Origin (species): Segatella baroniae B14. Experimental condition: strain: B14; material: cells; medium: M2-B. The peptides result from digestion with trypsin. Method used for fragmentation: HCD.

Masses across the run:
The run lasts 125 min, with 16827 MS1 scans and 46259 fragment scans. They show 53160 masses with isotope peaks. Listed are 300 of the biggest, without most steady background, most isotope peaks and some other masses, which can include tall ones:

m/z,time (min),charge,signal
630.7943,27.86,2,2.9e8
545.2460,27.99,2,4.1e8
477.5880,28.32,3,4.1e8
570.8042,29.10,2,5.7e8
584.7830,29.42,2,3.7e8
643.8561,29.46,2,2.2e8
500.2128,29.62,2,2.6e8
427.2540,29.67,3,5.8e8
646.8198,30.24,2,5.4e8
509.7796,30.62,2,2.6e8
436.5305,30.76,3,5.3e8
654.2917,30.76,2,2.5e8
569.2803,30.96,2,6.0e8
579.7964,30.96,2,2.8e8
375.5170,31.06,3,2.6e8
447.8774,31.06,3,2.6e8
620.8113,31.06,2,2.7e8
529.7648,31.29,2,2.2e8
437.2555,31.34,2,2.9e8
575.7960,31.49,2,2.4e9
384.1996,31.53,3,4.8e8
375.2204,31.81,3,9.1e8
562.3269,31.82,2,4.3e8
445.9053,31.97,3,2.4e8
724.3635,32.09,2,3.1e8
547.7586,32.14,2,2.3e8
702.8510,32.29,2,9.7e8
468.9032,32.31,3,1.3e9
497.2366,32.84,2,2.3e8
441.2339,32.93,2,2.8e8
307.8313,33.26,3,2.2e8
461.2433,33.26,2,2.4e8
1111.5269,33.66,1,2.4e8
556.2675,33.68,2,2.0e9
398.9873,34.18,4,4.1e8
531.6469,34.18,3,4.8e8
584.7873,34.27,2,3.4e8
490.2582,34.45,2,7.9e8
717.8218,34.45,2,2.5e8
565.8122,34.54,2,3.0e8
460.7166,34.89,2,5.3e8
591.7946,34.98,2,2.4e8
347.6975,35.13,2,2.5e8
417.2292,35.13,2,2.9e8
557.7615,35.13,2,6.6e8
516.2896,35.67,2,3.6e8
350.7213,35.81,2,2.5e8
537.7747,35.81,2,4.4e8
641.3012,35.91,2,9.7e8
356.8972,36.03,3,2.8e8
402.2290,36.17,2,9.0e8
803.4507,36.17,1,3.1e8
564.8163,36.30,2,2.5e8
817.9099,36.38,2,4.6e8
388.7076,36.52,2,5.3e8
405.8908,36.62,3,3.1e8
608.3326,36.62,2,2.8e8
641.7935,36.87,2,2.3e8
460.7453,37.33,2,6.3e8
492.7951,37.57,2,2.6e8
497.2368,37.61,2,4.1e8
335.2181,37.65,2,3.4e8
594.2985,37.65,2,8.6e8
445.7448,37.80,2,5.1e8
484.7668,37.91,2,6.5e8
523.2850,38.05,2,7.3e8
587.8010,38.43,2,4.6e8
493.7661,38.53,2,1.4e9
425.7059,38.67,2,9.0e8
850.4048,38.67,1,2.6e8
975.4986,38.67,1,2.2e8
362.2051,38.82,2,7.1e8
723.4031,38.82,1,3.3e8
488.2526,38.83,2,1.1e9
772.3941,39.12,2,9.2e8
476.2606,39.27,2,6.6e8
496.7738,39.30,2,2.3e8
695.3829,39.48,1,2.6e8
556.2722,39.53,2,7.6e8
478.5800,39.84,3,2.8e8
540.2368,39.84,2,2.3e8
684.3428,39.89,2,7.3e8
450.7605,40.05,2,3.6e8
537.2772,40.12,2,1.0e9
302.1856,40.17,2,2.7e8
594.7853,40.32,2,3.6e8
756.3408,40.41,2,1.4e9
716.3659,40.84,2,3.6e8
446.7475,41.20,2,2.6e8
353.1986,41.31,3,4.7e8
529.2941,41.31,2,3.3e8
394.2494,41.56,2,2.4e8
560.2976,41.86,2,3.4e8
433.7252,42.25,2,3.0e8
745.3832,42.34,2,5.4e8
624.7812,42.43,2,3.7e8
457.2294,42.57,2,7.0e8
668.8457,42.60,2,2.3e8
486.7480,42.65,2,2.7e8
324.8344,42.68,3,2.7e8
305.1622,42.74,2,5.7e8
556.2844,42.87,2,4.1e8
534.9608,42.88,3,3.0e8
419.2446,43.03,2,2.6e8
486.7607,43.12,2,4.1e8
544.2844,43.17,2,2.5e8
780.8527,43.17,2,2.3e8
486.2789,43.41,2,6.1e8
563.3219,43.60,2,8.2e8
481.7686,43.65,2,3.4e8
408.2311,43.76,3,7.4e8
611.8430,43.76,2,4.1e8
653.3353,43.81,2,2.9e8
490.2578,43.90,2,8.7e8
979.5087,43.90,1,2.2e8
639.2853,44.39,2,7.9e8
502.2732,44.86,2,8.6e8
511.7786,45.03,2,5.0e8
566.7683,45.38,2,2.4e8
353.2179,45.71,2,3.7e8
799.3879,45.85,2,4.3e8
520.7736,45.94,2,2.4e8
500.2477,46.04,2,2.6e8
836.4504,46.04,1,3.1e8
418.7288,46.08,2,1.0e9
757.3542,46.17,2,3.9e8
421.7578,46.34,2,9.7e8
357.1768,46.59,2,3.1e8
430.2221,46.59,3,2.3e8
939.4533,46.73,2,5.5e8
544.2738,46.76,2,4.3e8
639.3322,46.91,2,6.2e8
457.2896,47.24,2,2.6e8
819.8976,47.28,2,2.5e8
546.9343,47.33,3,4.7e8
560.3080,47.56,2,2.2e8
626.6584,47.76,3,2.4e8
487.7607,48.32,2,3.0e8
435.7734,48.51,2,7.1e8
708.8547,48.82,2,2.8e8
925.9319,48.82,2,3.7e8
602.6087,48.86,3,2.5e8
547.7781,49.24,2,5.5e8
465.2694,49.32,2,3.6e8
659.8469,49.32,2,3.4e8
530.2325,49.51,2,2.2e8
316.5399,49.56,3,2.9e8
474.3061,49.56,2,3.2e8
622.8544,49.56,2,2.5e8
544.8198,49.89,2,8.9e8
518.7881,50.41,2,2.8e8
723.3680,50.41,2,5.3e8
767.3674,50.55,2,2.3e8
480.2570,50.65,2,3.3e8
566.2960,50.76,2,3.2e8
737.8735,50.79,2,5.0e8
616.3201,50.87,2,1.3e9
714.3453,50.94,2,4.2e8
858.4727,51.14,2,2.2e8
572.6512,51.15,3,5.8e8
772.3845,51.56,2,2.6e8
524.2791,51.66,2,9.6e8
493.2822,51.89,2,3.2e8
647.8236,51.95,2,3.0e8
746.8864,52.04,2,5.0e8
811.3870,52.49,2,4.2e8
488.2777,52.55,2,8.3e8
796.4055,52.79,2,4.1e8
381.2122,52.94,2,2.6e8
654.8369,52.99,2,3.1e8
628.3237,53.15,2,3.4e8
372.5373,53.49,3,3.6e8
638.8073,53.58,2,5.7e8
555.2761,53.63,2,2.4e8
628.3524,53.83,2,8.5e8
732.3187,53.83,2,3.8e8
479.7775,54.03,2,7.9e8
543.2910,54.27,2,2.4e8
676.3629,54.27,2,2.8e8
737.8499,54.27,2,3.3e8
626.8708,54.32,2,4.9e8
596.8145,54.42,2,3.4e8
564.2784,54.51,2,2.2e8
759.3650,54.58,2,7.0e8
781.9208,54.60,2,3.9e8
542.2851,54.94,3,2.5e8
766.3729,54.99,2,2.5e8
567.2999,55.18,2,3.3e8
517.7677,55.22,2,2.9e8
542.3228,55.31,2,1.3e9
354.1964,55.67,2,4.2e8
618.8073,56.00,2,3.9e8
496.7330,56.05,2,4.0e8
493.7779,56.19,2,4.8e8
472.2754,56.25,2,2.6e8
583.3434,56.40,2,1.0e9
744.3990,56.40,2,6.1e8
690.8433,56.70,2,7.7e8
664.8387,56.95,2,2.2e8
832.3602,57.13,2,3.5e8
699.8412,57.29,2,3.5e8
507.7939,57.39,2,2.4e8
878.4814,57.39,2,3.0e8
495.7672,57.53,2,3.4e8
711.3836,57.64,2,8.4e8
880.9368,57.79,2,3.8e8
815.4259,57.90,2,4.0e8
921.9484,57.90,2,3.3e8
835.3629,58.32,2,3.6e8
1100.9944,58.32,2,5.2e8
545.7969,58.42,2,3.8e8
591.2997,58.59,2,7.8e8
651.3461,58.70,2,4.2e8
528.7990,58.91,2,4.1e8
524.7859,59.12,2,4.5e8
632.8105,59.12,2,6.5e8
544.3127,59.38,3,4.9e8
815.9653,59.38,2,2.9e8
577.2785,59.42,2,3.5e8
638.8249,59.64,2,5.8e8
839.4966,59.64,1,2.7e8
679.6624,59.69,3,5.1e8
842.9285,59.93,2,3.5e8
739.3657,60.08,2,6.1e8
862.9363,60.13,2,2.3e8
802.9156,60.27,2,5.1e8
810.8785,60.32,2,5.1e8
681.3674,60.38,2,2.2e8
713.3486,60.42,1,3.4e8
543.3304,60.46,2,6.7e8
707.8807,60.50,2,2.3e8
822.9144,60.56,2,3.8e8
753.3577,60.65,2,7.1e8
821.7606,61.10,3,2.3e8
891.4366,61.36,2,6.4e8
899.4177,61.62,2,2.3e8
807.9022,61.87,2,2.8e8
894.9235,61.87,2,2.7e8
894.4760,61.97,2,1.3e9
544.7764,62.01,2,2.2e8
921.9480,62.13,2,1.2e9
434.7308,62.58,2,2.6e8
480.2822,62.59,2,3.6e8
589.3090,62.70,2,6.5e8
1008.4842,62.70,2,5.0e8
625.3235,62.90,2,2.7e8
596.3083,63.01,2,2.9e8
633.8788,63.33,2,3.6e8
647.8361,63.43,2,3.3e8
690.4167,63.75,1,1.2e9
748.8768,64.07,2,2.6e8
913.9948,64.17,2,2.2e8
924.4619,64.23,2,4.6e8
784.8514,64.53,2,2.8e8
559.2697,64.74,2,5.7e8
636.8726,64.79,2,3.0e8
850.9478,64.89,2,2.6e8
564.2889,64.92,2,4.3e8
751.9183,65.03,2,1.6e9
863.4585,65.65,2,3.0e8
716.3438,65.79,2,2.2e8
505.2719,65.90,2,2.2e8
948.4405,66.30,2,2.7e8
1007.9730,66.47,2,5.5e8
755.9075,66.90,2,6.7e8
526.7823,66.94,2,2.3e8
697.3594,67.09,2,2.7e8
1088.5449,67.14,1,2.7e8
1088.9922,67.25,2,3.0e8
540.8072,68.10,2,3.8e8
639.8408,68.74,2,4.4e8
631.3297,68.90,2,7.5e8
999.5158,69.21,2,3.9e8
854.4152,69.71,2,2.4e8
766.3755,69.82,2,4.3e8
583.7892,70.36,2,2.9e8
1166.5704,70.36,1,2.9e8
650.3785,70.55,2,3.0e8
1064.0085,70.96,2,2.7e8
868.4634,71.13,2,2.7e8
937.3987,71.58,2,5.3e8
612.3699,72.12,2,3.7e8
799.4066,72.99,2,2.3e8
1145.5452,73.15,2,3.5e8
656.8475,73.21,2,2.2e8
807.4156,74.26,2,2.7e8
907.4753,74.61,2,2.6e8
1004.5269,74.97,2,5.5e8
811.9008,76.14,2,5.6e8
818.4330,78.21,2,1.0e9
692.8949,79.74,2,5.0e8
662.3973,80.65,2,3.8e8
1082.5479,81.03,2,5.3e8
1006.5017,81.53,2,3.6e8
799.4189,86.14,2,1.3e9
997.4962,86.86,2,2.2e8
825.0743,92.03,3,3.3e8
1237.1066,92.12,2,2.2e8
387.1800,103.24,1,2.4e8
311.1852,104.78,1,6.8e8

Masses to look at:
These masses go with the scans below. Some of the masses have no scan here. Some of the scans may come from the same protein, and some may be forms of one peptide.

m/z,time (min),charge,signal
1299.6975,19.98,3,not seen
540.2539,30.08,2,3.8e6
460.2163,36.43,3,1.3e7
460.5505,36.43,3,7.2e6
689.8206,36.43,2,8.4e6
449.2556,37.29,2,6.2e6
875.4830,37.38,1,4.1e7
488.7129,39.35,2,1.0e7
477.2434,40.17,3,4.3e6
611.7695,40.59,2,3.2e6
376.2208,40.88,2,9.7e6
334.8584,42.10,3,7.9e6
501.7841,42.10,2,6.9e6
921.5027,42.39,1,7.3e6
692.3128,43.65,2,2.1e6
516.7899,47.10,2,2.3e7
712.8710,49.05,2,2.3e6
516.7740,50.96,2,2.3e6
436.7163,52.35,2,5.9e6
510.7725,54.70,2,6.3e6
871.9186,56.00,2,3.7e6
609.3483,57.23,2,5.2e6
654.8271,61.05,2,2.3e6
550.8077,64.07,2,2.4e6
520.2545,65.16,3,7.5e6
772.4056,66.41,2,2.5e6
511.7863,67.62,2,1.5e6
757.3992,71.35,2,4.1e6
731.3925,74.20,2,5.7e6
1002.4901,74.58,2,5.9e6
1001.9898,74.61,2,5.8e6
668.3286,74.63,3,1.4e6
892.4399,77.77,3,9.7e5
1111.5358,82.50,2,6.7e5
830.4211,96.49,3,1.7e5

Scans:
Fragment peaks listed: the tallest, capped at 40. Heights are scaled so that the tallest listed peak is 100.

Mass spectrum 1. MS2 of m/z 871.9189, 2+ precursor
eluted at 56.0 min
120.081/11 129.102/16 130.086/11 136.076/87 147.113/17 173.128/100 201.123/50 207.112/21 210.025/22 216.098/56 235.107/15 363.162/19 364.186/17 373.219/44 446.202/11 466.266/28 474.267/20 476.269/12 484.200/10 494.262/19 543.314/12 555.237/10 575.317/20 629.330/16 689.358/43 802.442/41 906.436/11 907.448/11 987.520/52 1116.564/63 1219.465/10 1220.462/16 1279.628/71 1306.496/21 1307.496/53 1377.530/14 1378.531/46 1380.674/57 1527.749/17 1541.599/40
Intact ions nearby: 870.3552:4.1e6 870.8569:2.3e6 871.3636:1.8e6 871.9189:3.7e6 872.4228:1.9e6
Peak labels:
120.081: Imm-F
136.076: Imm-Y
216.098: b(2)
363.162: b(3)
373.219: y(3)
446.202: b(4)-H2O
474.267: y(4)
494.262: y(9)(2+)
575.317: y(5)
689.358: y(6)
802.442: y(7)
987.520: y(9)
1116.564: y(10)
1279.628: y(11)
1380.674: y(12)
1527.749: y(13)
Putative IDs:
1. TNFTYENALNTTPTR (near certain)
From: Outer membrane protein beta-barrel domain-containing protein (PBR_2225, D8DWZ7, Segatella baroniae)

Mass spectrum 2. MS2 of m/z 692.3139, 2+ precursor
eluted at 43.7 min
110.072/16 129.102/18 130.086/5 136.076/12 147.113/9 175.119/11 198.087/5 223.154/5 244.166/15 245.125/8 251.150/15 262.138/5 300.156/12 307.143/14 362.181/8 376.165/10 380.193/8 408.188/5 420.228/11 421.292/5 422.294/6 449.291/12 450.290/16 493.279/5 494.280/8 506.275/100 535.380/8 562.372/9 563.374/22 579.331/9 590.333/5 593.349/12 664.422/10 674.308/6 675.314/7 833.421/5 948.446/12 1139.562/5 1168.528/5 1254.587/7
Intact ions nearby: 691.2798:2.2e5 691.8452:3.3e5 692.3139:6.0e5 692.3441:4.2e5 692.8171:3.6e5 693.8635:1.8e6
Peak labels:
129.102: y(1)-H2O
130.086: y(1)-NH3
136.076: Imm-Y
147.113: y(1)
198.087: b(3)-H2O
307.143: y(2)
420.228: y(3)
590.333: y(5)
833.421: y(7)
948.446: y(8)
1168.528: y(10)
Putative IDs:
1. GSAGYDENGIIC(cam)K (near certain)
From: Delta-aminolevulinic acid dehydratase (hemB, D8DTV1, Segatella baroniae)

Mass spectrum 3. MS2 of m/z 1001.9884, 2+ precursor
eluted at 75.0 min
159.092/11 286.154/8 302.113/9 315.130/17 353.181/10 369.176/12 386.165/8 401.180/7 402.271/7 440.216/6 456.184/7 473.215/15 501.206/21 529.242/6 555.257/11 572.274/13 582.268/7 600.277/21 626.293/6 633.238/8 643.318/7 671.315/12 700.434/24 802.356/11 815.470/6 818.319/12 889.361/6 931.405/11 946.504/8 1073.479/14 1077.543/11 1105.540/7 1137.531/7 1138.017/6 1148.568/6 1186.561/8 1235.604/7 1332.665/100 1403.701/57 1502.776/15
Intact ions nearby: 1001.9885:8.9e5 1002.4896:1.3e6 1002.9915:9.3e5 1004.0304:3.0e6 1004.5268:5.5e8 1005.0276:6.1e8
Peak labels:
159.092: Imm-W
286.154: internal-WV
302.113: internal-DW
315.130: b(4)
401.180: internal-DWV
402.271: y(4)
473.215: a(5)
501.206: b(5)
582.268: b(6)-H2O
600.277: b(6)
633.238: internal-PSAMMD
643.318: a(7)
671.315: b(7)
700.434: y(7)
946.504: y(9)
1077.543: y(10)
1235.604: y(12)
1332.665: y(13)
1403.701: y(14)
1502.776: y(15)
Putative IDs:
1. AGADWVAPSAMMDGQIAAIK (near certain)
From: Delta-aminolevulinic acid dehydratase (hemB, D8DTV1, Segatella baroniae)

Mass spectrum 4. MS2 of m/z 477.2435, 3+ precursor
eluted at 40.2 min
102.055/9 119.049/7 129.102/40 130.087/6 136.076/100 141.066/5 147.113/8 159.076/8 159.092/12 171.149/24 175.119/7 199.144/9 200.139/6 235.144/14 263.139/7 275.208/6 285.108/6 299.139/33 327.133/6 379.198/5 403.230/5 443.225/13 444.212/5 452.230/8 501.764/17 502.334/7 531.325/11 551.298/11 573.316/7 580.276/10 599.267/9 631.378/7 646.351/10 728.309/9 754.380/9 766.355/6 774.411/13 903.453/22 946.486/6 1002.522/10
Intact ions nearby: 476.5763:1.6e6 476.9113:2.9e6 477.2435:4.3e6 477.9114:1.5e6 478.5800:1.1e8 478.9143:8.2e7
Peak labels:
102.055: Imm-E
136.076: Imm-Y
171.149: internal-VV-CO
175.119: y(1)
199.144: internal-VV
235.144: internal-YV-CO
263.139: internal-YV
299.139: a(2)
327.133: b(2)
379.198: y(6)-NH3(2+)
403.230: y(3)
443.225: y(7)-H2O(2+)
452.230: y(7)(2+)
501.764: y(8)(2+)
531.325: y(4)
551.298: y(9)(2+)
646.351: y(5)
774.411: y(6)
903.453: y(7)
1002.522: y(8)
Putative IDs:
1. YYVVEQDKVER at M+2 (near certain)
From: Valine--tRNA ligase (valS, D8DWE9, Segatella baroniae)

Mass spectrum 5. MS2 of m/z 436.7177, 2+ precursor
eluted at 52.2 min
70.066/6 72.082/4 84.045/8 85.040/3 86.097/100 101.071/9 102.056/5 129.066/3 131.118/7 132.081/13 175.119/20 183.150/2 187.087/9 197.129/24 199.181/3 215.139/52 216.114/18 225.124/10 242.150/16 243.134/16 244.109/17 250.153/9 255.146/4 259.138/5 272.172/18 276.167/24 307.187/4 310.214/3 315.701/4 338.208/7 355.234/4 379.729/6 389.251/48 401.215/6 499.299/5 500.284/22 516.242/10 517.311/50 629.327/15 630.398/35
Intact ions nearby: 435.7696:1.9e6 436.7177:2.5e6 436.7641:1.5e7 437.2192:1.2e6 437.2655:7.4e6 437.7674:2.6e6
Peak labels:
70.066: Imm-P
84.045: Imm-E-H2O
86.097: Imm-L/I
102.056: Imm-E
175.119: y(1)
216.114: a(2)
244.109: b(2)
255.146: y(2)-NH3
272.172: y(2)
401.215: y(3)
516.242: y(4)
629.327: y(5)
Putative IDs:
1. GWLDEPR (near certain)
From: Delta-aminolevulinic acid dehydratase (hemB, D8DTV1, Segatella baroniae)

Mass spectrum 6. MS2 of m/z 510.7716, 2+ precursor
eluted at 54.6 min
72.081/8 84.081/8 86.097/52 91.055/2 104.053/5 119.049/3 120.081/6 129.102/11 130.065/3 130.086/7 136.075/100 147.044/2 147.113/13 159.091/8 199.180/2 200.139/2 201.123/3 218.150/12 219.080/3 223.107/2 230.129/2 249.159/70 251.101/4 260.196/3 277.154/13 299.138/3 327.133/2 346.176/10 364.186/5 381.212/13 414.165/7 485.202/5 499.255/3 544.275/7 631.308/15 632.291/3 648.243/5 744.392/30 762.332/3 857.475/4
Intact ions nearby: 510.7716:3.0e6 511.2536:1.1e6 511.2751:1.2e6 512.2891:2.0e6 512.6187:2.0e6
Peak labels:
84.081: Imm-K-NH3
86.097: Imm-L/I
129.102: y(1)-H2O
130.086: y(1)-NH3
136.075: Imm-Y
147.113: y(1)
200.139: y(2)-H2O
201.123: y(2)-NH3
218.150: y(2)
223.107: internal-SY-CO
249.159: a(2)
251.101: internal-SY
277.154: b(2)
299.138: internal-YY-CO
327.133: internal-YY
364.186: y(3)-NH3
381.212: y(3)
414.165: internal-SYY
485.202: internal-SYYA
544.275: y(4)
631.308: y(5)
744.392: y(6)
857.475: y(7)
Putative IDs:
1. YIISYYAK (near certain)
From: Delta-aminolevulinic acid dehydratase (hemB, D8DTV1, Segatella baroniae)

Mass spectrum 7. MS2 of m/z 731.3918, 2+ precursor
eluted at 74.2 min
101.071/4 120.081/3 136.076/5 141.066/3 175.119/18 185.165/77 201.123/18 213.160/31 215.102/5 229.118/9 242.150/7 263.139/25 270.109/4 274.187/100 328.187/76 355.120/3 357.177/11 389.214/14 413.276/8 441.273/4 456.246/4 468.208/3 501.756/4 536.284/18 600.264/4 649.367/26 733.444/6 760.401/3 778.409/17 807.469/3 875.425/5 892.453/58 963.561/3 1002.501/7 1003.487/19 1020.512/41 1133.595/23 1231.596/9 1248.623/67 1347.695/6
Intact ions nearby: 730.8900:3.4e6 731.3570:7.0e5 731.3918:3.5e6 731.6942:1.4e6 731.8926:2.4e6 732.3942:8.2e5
Peak labels:
101.071: Imm-Q
120.081: Imm-F
175.119: y(1)
185.165: a(2)
201.123: internal-DL-CO
213.160: b(2)
215.102: internal-VD
229.118: internal-DL
242.150: internal-LQ
274.187: y(2)
328.187: b(3)
357.177: internal-DLQ
389.214: y(3)
413.276: a(4)
441.273: b(4)
456.246: internal-VDLQ
501.756: y(8)-H2O(2+)
536.284: y(4)
649.367: y(5)
760.401: y(6)-H2O
778.409: y(6)
875.425: y(7)-NH3
892.453: y(7)
1002.501: y(8)-H2O
1003.487: y(8)-NH3
1020.512: y(8)
1133.595: y(9)
1231.596: y(10)-NH3
1248.623: y(10)
1347.695: y(11)
Putative IDs:
1. IVDLQNELFDVR at M+1 (near certain)
From: Pantothenate synthetase (panC, D8DWA8, Segatella baroniae)

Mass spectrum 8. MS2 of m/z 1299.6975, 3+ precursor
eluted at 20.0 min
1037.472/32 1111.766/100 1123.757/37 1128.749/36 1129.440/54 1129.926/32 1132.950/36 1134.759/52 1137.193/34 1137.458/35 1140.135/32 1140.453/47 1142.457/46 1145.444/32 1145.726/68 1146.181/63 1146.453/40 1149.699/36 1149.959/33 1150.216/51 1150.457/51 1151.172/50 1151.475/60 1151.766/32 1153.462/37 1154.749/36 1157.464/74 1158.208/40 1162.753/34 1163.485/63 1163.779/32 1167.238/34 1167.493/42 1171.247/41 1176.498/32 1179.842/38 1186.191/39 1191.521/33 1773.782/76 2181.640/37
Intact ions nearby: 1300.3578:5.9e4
Peak labels: no assignments
Putative IDs: unknown

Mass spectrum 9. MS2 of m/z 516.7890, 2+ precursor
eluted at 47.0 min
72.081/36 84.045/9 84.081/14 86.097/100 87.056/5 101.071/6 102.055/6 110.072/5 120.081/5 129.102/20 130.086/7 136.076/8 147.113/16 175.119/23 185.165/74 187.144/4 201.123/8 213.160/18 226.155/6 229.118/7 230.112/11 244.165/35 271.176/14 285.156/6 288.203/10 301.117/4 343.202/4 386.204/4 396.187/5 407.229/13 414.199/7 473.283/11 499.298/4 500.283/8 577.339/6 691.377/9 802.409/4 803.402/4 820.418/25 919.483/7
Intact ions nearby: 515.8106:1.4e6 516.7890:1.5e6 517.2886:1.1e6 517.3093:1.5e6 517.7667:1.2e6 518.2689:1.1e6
Peak labels:
72.081: Imm-V
84.045: Imm-E-H2O
84.081: Imm-K-NH3
86.097: Imm-L/I
87.056: Imm-N
102.055: Imm-E
129.102: y(1)-H2O
130.086: y(1)-NH3
136.076: Imm-Y
147.113: y(1)
185.165: a(2)
201.123: internal-VE-CO
213.160: b(2)
226.155: y(2)-H2O
229.118: internal-VE
244.165: y(2)
285.156: internal-NGL
301.117: internal-ENG
407.229: y(3)
414.199: internal-ENGL
577.339: y(5)
691.377: y(6)
802.409: y(7)-H2O
820.418: y(7)
919.483: y(8)
Putative IDs:
1. LVENGLYPK (near certain)
From: Delta-aminolevulinic acid dehydratase (hemB, D8DTV1, Segatella baroniae)

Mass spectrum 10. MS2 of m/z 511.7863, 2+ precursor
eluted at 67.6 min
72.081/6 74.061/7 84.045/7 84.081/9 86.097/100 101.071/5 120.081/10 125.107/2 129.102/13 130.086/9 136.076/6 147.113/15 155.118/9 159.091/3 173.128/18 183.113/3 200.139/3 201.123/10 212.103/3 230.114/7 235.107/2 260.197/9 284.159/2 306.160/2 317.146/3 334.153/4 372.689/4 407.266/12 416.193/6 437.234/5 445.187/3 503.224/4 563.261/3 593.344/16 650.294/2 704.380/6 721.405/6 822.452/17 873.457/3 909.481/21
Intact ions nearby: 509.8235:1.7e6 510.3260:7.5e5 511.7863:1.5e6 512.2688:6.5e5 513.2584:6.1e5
Peak labels:
74.061: Imm-T
84.045: Imm-Q-NH3
84.081: Imm-K-NH3
86.097: Imm-L/I
101.071: Imm-Q
120.081: Imm-F
129.102: y(1)-H2O
130.086: y(1)-NH3
147.113: y(1)
159.091: Imm-W
173.128: a(2)
183.113: b(2)-H2O
201.123: b(2)
212.103: internal-TQ-H2O
230.114: internal-TQ
260.197: y(2)
284.159: b(3)-H2O
306.160: internal-WF-CO
317.146: internal-STQ
334.153: internal-WF
407.266: y(3)
416.193: internal-TQW
503.224: internal-STQW
563.261: internal-TQWF
593.344: y(4)
704.380: y(5)-NH3
721.405: y(5)
822.452: y(6)
909.481: y(7)
Putative IDs:
1. LSTQWFLK (near certain)
From: Valine--tRNA ligase (valS, D8DWE9, Segatella baroniae)

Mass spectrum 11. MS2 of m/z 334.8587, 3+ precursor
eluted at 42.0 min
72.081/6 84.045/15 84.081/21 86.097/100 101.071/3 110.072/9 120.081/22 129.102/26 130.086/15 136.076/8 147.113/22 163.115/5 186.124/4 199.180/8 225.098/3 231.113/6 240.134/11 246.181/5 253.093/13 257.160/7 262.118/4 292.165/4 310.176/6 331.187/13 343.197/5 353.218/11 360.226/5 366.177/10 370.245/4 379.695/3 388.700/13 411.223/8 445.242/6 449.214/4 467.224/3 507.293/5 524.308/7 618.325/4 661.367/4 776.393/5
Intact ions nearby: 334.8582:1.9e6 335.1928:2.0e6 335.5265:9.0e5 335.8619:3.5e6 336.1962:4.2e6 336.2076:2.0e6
Peak labels:
84.081: Imm-K-NH3
86.097: Imm-L/I
110.072: Imm-H
129.102: y(1)-H2O
130.086: y(1)-NH3
136.076: Imm-Y
147.113: y(1)
199.180: a(2)
225.098: internal-DH-CO
240.134: b(4)(2+)
253.093: internal-DH
292.165: y(2)-H2O
310.176: y(2)
331.187: y(5)(2+)
366.177: internal-IDH
379.695: y(6)-H2O(2+)
388.700: y(6)(2+)
411.223: y(3)
445.242: y(7)(2+)
467.224: internal-DHIT
524.308: y(4)
661.367: y(5)
776.393: y(6)
Putative IDs:
1. LIDHITYK (near certain)
From: Pantothenate synthetase (panC, D8DWA8, Segatella baroniae)

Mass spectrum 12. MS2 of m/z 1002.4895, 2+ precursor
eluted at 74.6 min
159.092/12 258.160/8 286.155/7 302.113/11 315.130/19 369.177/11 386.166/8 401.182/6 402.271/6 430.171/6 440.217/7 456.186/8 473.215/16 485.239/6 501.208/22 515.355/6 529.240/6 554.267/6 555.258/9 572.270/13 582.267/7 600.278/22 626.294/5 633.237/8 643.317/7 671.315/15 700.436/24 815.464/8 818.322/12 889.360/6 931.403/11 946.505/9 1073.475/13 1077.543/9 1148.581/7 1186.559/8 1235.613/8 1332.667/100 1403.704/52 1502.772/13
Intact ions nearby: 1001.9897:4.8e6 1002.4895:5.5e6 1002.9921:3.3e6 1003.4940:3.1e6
Peak labels:
159.092: Imm-W
258.160: internal-WV-CO
286.155: internal-WV
302.113: internal-DW
315.130: b(4)
401.182: internal-DWV
402.271: y(4)
430.171: internal-GADW
473.215: a(5)
501.208: b(5)
515.355: y(5)
582.267: b(6)-H2O
600.278: b(6)
633.237: internal-PSAMMD
643.317: a(7)
671.315: b(7)
700.436: y(7)
815.464: y(8)
946.505: y(9)
1077.543: y(10)
1148.581: y(11)
1235.613: y(12)
1332.667: y(13)
1403.704: y(14)
1502.772: y(15)
Putative IDs:
1. AGADWVAPSAMMDGQIAAIK at M+1 (near certain)
From: Delta-aminolevulinic acid dehydratase (hemB, D8DTV1, Segatella baroniae)

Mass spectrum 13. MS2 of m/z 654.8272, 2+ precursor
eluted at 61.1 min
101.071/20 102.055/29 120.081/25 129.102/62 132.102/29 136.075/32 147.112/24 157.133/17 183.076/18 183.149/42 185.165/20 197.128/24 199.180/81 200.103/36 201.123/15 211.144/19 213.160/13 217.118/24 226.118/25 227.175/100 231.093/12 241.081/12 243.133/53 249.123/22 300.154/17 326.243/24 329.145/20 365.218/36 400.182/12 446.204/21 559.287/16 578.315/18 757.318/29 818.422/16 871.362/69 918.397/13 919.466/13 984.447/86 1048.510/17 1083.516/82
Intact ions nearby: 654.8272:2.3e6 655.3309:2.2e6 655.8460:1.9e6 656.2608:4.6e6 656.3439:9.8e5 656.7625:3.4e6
Peak labels:
101.071: Imm-Q
102.055: Imm-E
132.102: y(1)
136.075: Imm-Y
243.133: y(2)-H2O
818.422: b(7)
919.466: b(8)
1048.510: b(9)
Putative IDs:
1. KMPQGYITEEL (very likely)
From: Diaminopimelate decarboxylase (lysA, D8DY91, Segatella baroniae)

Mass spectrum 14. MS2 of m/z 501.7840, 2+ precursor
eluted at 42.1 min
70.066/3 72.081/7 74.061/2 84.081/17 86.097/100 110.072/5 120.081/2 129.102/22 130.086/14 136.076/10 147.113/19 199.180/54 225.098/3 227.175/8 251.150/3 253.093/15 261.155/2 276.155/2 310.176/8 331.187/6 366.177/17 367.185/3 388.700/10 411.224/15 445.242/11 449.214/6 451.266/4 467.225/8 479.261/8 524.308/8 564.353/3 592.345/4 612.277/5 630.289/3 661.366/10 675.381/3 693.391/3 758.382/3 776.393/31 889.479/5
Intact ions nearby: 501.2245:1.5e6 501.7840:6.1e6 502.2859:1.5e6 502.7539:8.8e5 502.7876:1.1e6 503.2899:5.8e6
Same neutral mass as scan 11, in a different charge state and at about the same time. Recurring here: scan 11's y(2), y(3), y(4), y(5), y(5)(2+), y(6), y(6)(2+) and y(7)(2+).
Peak labels:
74.061: Imm-T
84.081: Imm-K-NH3
86.097: Imm-L/I
110.072: Imm-H
129.102: y(1)-H2O
130.086: y(1)-NH3
136.076: Imm-Y
147.113: y(1)
199.180: a(2)
225.098: internal-DH-CO
227.175: b(2)
251.150: internal-HI
253.093: internal-DH
310.176: y(2)
331.187: y(5)(2+)
366.177: internal-IDH
388.700: y(6)(2+)
411.224: y(3)
445.242: y(7)(2+)
451.266: a(4)
467.225: internal-DHIT
479.261: b(4)
524.308: y(4)
564.353: a(5)
592.345: b(5)
661.366: y(5)
675.381: b(6)-H2O
693.391: b(6)
758.382: y(6)-H2O
776.393: y(6)
889.479: y(7)
Putative IDs:
1. LIDHITYK (near certain)
From: Pantothenate synthetase (panC, D8DWA8, Segatella baroniae)

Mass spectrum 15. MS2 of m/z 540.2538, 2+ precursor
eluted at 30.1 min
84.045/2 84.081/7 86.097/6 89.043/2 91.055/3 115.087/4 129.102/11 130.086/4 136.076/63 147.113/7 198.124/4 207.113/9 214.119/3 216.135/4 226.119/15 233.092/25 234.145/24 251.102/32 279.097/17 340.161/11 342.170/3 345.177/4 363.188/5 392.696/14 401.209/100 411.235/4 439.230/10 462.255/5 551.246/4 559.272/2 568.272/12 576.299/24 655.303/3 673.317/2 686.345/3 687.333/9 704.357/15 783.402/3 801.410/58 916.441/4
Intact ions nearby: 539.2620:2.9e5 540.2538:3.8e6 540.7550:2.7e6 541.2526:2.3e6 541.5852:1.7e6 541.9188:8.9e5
Peak labels:
84.045: Imm-E-H2O
84.081: Imm-K-NH3
129.102: y(1)-H2O
130.086: y(1)-NH3
136.076: Imm-Y
147.113: y(1)
198.124: internal-PQ-CO
214.119: internal-NV
216.135: y(2)-H2O
226.119: internal-PQ
234.145: y(2)
251.102: a(2)
279.097: b(2)
340.161: internal-PQN
345.177: y(3)-H2O
363.188: y(3)
392.696: y(7)-NH3(2+)
401.209: y(7)(2+)
439.230: internal-PQNV
462.255: y(4)
559.272: y(5)-NH3
568.272: internal-PQNVE
576.299: y(5)
655.303: internal-PQNVES
686.345: y(6)-H2O
687.333: y(6)-NH3
704.357: y(6)
783.402: y(7)-H2O
801.410: y(7)
916.441: y(8)
Putative IDs:
1. YDPQNVESK (near certain)
From: Valine--tRNA ligase (valS, D8DWE9, Segatella baroniae)

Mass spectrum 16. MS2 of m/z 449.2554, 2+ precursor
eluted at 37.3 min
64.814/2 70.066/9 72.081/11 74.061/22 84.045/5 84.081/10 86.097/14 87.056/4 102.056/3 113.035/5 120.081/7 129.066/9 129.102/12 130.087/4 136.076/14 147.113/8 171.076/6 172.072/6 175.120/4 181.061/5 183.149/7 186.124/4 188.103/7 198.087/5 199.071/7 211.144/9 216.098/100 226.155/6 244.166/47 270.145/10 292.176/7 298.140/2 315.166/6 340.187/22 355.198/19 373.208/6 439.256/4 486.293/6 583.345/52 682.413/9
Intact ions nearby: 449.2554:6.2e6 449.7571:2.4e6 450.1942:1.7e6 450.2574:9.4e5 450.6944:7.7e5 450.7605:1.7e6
Peak labels:
70.066: Imm-P
72.081: Imm-V
74.061: a(1)
84.045: Imm-E-H2O
84.081: Imm-K-NH3
86.097: Imm-L/I
87.056: Imm-N
102.056: Imm-E
129.102: y(1)-H2O
130.087: y(1)-NH3
147.113: y(1)
183.149: internal-PI-CO
188.103: a(2)
198.087: b(2)-H2O
199.071: b(2)-NH3
211.144: internal-PI
216.098: b(2)
226.155: y(2)-H2O
244.166: y(2)
292.176: y(5)(2+)
298.140: b(3)-NH3
315.166: b(3)
340.187: internal-PIE
355.198: y(3)-H2O
373.208: y(3)
439.256: internal-VPIE
486.293: y(4)
583.345: y(5)
682.413: y(6)
Putative IDs:
1. TNVPIEPK (near certain)
From: Valine--tRNA ligase (valS, D8DWE9, Segatella baroniae)

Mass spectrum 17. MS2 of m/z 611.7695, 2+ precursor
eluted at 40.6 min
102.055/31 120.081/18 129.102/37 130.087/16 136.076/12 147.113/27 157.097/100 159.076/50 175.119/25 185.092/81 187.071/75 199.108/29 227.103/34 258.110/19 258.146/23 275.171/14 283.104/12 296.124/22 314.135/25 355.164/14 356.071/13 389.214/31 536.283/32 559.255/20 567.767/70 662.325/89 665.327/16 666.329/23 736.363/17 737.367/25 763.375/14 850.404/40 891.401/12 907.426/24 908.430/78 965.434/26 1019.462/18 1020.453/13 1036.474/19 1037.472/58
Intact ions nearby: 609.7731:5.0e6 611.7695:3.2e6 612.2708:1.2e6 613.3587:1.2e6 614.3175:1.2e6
Peak labels:
120.081: Imm-F
159.076: a(2)
175.119: y(1)
187.071: b(2)
258.110: b(3)
662.325: y(6)
763.375: y(7)
850.404: y(8)
965.434: y(9)
1036.474: y(10)
Putative IDs:
1. DAADSTPAFGDR (near certain)
From: Delta-aminolevulinic acid dehydratase (hemB, D8DTV1, Segatella baroniae)

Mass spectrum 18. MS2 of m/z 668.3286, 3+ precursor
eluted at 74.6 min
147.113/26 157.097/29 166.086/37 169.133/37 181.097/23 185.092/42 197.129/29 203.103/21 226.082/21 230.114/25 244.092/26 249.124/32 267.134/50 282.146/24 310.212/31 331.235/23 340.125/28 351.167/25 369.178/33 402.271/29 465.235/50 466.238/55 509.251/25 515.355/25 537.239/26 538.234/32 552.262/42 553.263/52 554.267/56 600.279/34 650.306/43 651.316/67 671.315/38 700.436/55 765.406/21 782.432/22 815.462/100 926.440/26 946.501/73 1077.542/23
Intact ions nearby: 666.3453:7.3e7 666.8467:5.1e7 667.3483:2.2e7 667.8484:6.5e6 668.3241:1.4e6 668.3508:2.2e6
Same neutral mass as scan 3, at another charge and at about the same time. Recurring here: that scan's b(6), b(7), y(4), y(7), y(9) and y(10).
Peak labels:
147.113: y(1)
244.092: internal-GAD
331.235: y(3)
402.271: y(4)
515.355: y(5)
600.279: b(6)
671.315: b(7)
700.436: y(7)
815.462: y(8)
926.440: b(10)
946.501: y(9)
1077.542: y(10)
Putative IDs:
1. AGADWVAPSAMMDGQIAAIK (near certain)
From: Delta-aminolevulinic acid dehydratase (hemB, D8DTV1, Segatella baroniae)

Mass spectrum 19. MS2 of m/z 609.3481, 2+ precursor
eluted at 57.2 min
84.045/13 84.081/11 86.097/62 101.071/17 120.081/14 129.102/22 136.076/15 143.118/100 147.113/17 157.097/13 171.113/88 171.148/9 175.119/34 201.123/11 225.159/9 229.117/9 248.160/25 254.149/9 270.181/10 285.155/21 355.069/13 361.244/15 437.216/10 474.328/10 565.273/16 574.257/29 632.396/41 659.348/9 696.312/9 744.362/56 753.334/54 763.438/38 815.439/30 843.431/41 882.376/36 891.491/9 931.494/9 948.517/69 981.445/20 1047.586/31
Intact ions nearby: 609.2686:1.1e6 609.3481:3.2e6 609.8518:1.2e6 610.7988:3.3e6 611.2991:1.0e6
Peak labels:
84.045: Imm-Q-NH3
84.081: Imm-K-NH3
86.097: Imm-L/I
101.071: Imm-Q
129.102: y(1)-H2O
143.118: a(2)
147.113: y(1)
157.097: internal-VG
171.113: b(2)
248.160: y(2)
270.181: b(3)
285.155: internal-VGQ
361.244: y(3)
474.328: y(4)
632.396: y(6)
763.438: y(7)
891.491: y(8)
931.494: y(9)-NH3
948.517: y(9)
1047.586: y(10)
Putative IDs:
1. AVVGQMGTLITK (near certain)
From: Diaminopimelate decarboxylase (lysA, D8DY91, Segatella baroniae)
Looks chimeric with: SRDTNIGVVEGMQFDR (3+, m/z 608.63): y(1) 175.119, y(3) 437.216, y(4) 565.273, b(5) 574.257, y(5) 696.312, b(7) 744.362, y(6) 753.334, b(8) 843.431, y(7) 882.376, y(8) 981.445

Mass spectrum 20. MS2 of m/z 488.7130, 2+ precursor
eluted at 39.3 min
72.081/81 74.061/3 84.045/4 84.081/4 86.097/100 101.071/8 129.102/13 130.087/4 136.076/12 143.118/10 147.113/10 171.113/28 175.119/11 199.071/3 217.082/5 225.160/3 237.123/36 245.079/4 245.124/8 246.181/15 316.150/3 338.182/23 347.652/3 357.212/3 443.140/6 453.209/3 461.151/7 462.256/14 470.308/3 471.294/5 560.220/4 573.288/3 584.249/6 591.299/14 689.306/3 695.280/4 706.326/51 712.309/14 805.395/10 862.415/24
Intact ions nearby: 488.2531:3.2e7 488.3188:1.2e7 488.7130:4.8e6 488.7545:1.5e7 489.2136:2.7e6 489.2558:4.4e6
Peak labels:
74.061: a(1)
84.045: Imm-Q-NH3
101.071: Imm-Q
136.076: Imm-Y
175.119: y(1)
237.123: a(2)
338.182: y(2)
347.652: y(5)-H2O(2+)
453.209: y(3)
584.249: y(4)
695.280: y(5)-NH3
712.309: y(5)
Putative IDs:
1. TYQMDYR (near certain)
From: Delta-aminolevulinic acid dehydratase (hemB, D8DTV1, Segatella baroniae)
Looks chimeric with: LGVDESEVK (2+, m/z 488.25): y(1) 147.113, b(2) 171.113, y(2) 246.181, y(4) 462.256, y(5) 591.299, y(6) 706.326, y(7) 805.395, y(8) 862.415

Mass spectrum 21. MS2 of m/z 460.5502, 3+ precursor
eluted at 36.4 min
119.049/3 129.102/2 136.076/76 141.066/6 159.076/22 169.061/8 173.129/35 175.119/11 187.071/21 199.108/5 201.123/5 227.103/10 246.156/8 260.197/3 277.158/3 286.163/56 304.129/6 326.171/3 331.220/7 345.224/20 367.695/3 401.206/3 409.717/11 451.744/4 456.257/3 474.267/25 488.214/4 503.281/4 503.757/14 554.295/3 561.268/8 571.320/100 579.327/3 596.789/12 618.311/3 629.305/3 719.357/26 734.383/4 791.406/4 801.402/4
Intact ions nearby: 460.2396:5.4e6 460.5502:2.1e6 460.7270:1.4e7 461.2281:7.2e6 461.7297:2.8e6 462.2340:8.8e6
Peak labels:
159.076: a(2)
169.061: b(2)-H2O
175.119: y(1)
187.071: b(2)
331.220: y(2)
401.206: y(7)-NH3(2+)
409.717: y(7)(2+)
488.214: internal-PAFGD
503.757: y(9)(2+)
561.268: y(10)(2+)
596.789: y(11)(2+)
801.402: y(7)-NH3
Putative IDs:
1. DAADSTPAFGDRR at M+1 (near certain)
From: Delta-aminolevulinic acid dehydratase (hemB, D8DTV1, Segatella baroniae)

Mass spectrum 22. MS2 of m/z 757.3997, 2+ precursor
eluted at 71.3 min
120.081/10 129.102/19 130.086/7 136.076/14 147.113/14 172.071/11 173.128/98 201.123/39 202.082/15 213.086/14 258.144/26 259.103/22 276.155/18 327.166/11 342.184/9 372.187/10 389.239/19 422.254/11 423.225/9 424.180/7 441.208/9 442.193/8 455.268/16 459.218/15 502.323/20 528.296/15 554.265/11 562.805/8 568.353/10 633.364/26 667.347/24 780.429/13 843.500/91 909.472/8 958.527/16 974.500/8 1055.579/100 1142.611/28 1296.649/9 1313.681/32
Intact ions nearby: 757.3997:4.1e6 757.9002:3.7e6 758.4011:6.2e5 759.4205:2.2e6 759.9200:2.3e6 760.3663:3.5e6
Peak labels:
129.102: y(1)-H2O
130.086: y(1)-NH3
147.113: y(1)
172.071: internal-GN
173.128: a(2)
201.123: b(2)
202.082: internal-NS
213.086: internal-PD
258.144: b(3)
259.103: internal-GNS
276.155: y(2)
342.184: internal-PIM
372.187: b(4)
389.239: y(3)
422.254: y(7)(2+)
423.225: internal-PDPI
441.208: b(5)-H2O
442.193: b(5)-NH3
455.268: internal-PIML
459.218: b(5)
502.323: y(4)
528.296: y(9)(2+)
554.265: internal-PDPIM
562.805: y(10)-H2O(2+)
568.353: internal-PIMLI
633.364: y(5)
667.347: internal-PDPIML
843.500: y(7)
958.527: y(8)
1055.579: y(9)
1142.611: y(10)
1296.649: y(12)-NH3
1313.681: y(12)
Putative IDs:
1. SLGNSPDPIMLIEK (near certain)
From: Valine--tRNA ligase (valS, D8DWE9, Segatella baroniae)

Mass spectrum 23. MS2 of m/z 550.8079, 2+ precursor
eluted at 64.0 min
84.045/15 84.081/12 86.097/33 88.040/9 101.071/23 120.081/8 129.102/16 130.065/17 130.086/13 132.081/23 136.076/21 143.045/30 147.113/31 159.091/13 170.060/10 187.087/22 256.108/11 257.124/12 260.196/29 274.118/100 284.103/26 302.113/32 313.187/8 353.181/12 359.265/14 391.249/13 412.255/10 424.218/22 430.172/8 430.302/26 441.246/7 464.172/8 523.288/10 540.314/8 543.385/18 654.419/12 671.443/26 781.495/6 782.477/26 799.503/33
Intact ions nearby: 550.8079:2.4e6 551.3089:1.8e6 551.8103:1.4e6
Peak labels:
84.045: Imm-Q-NH3
84.081: Imm-K-NH3
86.097: Imm-L/I
88.040: a(1)
101.071: Imm-Q
129.102: y(1)-H2O
130.086: y(1)-NH3
147.113: y(1)
159.091: Imm-W
257.124: internal-QQ
260.196: y(2)
274.118: a(2)
284.103: b(2)-H2O
302.113: b(2)
313.187: internal-QIA
359.265: y(3)
412.255: internal-QIAV
430.172: b(3)
430.302: y(4)
441.246: internal-QQIA
543.385: y(5)
654.419: y(6)-NH3
671.443: y(6)
782.477: y(7)-NH3
799.503: y(7)
Putative IDs:
1. DWQQIAVIK (near certain)
From: Pantothenate synthetase (panC, D8DWA8, Segatella baroniae)

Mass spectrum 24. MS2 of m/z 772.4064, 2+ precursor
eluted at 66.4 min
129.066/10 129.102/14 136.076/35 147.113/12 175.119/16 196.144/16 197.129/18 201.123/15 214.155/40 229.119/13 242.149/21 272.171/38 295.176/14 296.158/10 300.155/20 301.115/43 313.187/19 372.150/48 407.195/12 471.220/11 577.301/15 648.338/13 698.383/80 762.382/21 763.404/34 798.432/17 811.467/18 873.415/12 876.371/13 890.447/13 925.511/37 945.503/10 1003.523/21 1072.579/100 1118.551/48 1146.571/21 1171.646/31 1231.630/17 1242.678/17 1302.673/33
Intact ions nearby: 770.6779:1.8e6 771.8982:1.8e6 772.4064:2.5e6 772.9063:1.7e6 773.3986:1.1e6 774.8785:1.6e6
Peak labels:
129.102: y(1)-H2O
147.113: y(1)
214.155: a(2)
242.149: b(2)
295.176: b(3)-H2O
296.158: b(3)-NH3
300.155: internal-AID
313.187: b(3)
407.195: y(3)
471.220: internal-DLQN
577.301: y(5)
648.338: y(6)
762.382: y(7)
763.404: parent-H2O(2+)
873.415: y(8)-NH3
890.447: y(8)
1003.523: y(9)
1118.551: y(10)
1231.630: y(11)
1302.673: y(12)
Putative IDs:
1. QIAIDLQNAGLMEK (very likely)
From: Valine--tRNA ligase (valS, D8DWE9, Segatella baroniae)

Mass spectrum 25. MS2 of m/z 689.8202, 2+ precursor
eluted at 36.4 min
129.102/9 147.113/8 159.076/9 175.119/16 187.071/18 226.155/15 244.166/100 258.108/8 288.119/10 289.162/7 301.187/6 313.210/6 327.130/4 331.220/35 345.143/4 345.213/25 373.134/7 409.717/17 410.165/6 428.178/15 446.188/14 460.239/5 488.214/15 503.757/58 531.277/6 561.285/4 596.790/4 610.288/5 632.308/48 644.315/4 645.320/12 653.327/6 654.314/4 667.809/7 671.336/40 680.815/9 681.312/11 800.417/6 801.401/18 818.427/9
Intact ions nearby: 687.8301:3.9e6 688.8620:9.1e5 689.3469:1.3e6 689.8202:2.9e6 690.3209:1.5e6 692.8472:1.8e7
Relative to scan 17, the neutral mass is about 156.10 Da heavier. The peaks in common include scan 17's b(2), b(3) and y(1). Moved by the same mass: that scan's y(6) to 818.427 (y(7) here).
Peak labels:
159.076: a(2)
175.119: y(1)
187.071: b(2)
258.108: b(3)
313.210: y(2)-H2O
331.220: y(2)
345.143: a(4)
373.134: b(4)
409.717: y(7)(2+)
460.239: y(8)(2+)
488.214: internal-PAFGD
503.757: y(9)(2+)
596.790: y(11)(2+)
632.308: y(12)(2+)
644.315: internal-PAFGDR
680.815: parent-H2O(2+)
681.312: parent-NH3(2+)
800.417: y(7)-H2O
801.401: y(7)-NH3
818.427: y(7)
Putative IDs:
1. DAADSTPAFGDRR (near certain)
From: Delta-aminolevulinic acid dehydratase (hemB, D8DTV1, Segatella baroniae)

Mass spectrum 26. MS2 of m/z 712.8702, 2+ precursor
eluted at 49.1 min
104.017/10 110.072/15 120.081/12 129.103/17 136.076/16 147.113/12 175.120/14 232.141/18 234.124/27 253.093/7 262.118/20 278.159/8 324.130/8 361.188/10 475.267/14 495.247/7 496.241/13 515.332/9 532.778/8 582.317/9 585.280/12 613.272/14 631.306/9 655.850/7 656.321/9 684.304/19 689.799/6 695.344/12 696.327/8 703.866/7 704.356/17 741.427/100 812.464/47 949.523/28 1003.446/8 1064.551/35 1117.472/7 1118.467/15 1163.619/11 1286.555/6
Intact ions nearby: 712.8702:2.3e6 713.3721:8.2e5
Peak labels:
110.072: Imm-H
120.081: Imm-F
175.120: y(1)
234.124: a(2)
253.093: internal-DH
262.118: b(2)
324.130: internal-DHA
361.188: b(3)
475.267: y(9)(2+)
515.332: y(5)
532.778: y(10)(2+)
582.317: y(11)(2+)
585.280: a(5)
613.272: b(5)
655.850: y(12)(2+)
656.321: a(6)
684.304: b(6)
703.866: parent-H2O(2+)
704.356: parent-NH3(2+)
741.427: y(7)
812.464: y(8)
949.523: y(9)
1064.551: y(10)
1163.619: y(11)
Putative IDs:
1. NFVDHAPEAVVAR (near certain)
From: Valine--tRNA ligase (valS, D8DWE9, Segatella baroniae)

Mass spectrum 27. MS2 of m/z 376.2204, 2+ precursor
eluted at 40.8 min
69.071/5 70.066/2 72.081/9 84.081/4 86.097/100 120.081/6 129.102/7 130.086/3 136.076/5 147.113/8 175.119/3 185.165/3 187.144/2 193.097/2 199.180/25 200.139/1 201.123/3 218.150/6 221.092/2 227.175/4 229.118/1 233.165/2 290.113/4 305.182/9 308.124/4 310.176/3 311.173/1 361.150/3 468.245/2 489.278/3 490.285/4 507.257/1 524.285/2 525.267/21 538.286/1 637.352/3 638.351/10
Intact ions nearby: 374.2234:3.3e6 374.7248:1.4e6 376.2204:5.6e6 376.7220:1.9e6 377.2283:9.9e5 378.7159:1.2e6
Peak labels:
84.081: Imm-K-NH3
86.097: Imm-L/I
129.102: y(1)-H2O
130.086: y(1)-NH3
136.076: Imm-Y
147.113: y(1)
193.097: internal-GY-CO
199.180: a(2)
200.139: y(2)-H2O
201.123: y(2)-NH3
218.150: y(2)
221.092: internal-GY
227.175: b(2)
290.113: internal-GYS-H2O
305.182: y(3)
308.124: internal-GYS
468.245: y(4)
507.257: y(5)-H2O
525.267: y(5)
638.351: y(6)
Putative IDs:
1. ILGYSAK (near certain)
From: Delta-aminolevulinic acid dehydratase (hemB, D8DTV1, Segatella baroniae)

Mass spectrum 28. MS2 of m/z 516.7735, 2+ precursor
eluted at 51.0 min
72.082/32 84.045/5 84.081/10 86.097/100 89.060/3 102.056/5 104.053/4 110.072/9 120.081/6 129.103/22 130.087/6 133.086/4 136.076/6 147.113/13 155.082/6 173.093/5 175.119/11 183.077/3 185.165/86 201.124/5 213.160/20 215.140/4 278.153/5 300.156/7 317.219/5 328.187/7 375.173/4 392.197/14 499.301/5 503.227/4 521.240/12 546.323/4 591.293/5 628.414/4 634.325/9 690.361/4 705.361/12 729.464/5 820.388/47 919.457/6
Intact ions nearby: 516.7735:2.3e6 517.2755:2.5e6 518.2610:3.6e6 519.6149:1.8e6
Peak labels:
72.082: Imm-V
84.045: Imm-E-H2O
84.081: Imm-K-NH3
86.097: Imm-L/I
102.056: Imm-E
104.053: Imm-M
129.103: y(1)-H2O
130.087: y(1)-NH3
147.113: y(1)
185.165: a(2)
213.160: b(2)
278.153: y(2)
300.156: internal-DAI
328.187: b(3)
375.173: y(3)-NH3
392.197: y(3)
503.227: y(4)-H2O
521.240: y(4)
634.325: y(5)
705.361: y(6)
820.388: y(7)
919.457: y(8)
Putative IDs:
1. LVDAIENMK (near certain)
From: Valine--tRNA ligase (valS, D8DWE9, Segatella baroniae)

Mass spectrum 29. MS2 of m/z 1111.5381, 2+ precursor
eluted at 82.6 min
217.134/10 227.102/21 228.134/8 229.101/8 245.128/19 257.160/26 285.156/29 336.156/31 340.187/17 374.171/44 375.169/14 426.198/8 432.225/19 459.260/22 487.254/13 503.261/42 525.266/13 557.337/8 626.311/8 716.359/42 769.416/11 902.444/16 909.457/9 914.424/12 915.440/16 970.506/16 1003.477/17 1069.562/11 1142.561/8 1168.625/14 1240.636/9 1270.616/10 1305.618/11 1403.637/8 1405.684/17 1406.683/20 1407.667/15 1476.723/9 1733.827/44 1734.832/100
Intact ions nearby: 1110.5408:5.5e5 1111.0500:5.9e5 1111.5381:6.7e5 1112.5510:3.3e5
Peak labels:
217.134: a(2)
245.128: b(2)
340.187: internal-PEI
374.171: b(3)
459.260: a(4)
487.254: b(4)
914.424: y(8)
915.440: y(16)-NH3(2+)
1142.561: y(10)
1305.618: y(11)
1733.827: y(15)
1734.832: y(15)+i
Putative IDs:
1. FPEIPMVTYQ(deam)VSGEYSMLK at M+2 (likely)
From: Delta-aminolevulinic acid dehydratase (hemB, D8DTV1, Segatella baroniae), if the peptide is right

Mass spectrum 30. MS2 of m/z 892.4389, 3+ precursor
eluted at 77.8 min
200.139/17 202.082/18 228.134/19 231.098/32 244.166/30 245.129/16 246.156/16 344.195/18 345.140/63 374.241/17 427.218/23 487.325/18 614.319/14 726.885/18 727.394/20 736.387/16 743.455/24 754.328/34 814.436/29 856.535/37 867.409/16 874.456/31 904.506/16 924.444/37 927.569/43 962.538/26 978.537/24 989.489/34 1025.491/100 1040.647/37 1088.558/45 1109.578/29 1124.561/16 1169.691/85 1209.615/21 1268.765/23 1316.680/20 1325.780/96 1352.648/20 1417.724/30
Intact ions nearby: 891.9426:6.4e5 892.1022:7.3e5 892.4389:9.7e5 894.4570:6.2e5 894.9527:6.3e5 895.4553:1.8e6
Peak labels:
924.444: y(8)
1025.491: y(9)
1124.561: y(10)
1352.648: y(12)
Putative IDs:
1. EDILDANNQPVINNVTGLAEEYSR at M+1 (very likely)
From: Outer membrane protein beta-barrel domain-containing protein (PBR_2225, D8DWZ7, Segatella baroniae)

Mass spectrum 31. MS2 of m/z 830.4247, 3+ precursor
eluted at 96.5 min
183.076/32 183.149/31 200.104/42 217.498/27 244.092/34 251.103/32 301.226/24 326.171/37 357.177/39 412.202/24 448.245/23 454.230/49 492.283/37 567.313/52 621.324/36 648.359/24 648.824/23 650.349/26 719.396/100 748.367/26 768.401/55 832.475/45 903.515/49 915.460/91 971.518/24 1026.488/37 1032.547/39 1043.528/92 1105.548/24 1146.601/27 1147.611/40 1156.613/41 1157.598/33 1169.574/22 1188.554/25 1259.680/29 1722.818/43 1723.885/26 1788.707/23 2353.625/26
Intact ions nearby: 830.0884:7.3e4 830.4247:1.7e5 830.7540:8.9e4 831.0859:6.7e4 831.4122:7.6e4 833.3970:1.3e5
Peak labels:
183.076: b(2)-NH3
200.104: b(2)
326.171: internal-PID
357.177: internal-IDQ
454.230: internal-QPID
492.283: y(4)
567.313: internal-PIDQI
621.324: y(5)
768.401: y(6)
915.460: y(7)
1026.488: y(8)-NH3
1043.528: y(8)
1156.613: y(9)
1722.818: y(14)
Putative IDs:
1. AQPIDQITYNSTLQFFETLMK at M+1 (very likely)
From: Valine--tRNA ligase (valS, D8DWE9, Segatella baroniae)

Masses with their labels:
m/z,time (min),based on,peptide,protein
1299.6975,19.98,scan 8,unassigned,-
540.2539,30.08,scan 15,YDPQNVESK,valS
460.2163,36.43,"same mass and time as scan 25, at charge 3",DAADSTPAFGDRR,hemB
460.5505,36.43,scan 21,DAADSTPAFGDRR at M+1,hemB
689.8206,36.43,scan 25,DAADSTPAFGDRR,hemB
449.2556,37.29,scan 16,TNVPIEPK,valS
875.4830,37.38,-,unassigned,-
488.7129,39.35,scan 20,TYQMDYR,hemB
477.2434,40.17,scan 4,YYVVEQDKVER at M+2,valS
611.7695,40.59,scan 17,DAADSTPAFGDR,hemB
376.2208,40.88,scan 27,ILGYSAK,hemB
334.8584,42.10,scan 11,LIDHITYK,panC
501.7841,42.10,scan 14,LIDHITYK,panC
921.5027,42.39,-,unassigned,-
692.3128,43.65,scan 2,GSAGYDENGIIC(cam)K,hemB
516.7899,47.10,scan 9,LVENGLYPK,hemB
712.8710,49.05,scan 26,NFVDHAPEAVVAR,valS
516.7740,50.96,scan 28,LVDAIENMK,valS
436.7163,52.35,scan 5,GWLDEPR,hemB
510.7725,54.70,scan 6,YIISYYAK,hemB
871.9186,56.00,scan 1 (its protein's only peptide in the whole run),TNFTYENALNTTPTR,Outer membrane protein beta-barrel domain-containing protein (D8DWZ7) (rests on one peptide)
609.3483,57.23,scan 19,AVVGQMGTLITK,lysA
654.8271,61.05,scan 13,KMPQGYITEEL,lysA
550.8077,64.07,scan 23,DWQQIAVIK,panC
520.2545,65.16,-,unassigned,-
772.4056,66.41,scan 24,QIAIDLQNAGLMEK,valS
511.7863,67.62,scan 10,LSTQWFLK,valS
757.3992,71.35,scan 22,SLGNSPDPIMLIEK,valS
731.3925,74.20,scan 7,IVDLQNELFDVR at M+1,panC
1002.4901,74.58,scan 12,AGADWVAPSAMMDGQIAAIK at M+1,hemB
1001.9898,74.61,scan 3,AGADWVAPSAMMDGQIAAIK,hemB
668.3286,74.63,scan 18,AGADWVAPSAMMDGQIAAIK,hemB
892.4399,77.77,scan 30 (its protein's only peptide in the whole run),EDILDANNQPVINNVTGLAEEYSR at M+1,Outer membrane protein beta-barrel domain-containing protein (D8DWZ7) (rests on one peptide)
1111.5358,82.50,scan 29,FPEIPMVTYQ(deam)VSGEYSMLK at M+2 (uncertain),"hemB, if the peptide is right"
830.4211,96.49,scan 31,AQPIDQITYNSTLQFFETLMK at M+1,valS

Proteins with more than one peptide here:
- Scans 1 and 30: 2 peptides of Outer membrane protein beta-barrel domain-containing protein (PBR_2225, D8DWZ7, Segatella baroniae). These scans cover residues 89-112 and 154-168 of its 253 residues.
- Scans 2, 3, 5, 6, 9, 12, 17, 18, 20, 21, 25 and 27: 9 peptides of Delta-aminolevulinic acid dehydratase (hemB, D8DTV1, Segatella baroniae). These scans cover residues 87-99, 155-174, 177-185, 188-194, 205-224, 287-293 and 309-316 of its 330 residues. Scan 29 may belong here too.
- Scans 4, 10, 15, 16, 22, 24, 26, 28 and 31: 9 peptides of Valine--tRNA ligase (valS, D8DWE9, Segatella baroniae). These scans cover residues 7-15, 202-212, 336-349, 363-378, 555-568, 685-705, 748-756 and 862-874 of its 899 residues.
- Scans 7, 11, 14 and 23: 3 peptides of Pantothenate synthetase (panC, D8DWA8, Segatella baroniae). These scans cover residues 7-18, 151-159 and 275-282 of its 285 residues.
- Scans 13 and 19: 2 peptides of Diaminopimelate decarboxylase (lysA, D8DY91, Segatella baroniae). These scans cover residues 270-281 and 375-385 of its 385 residues.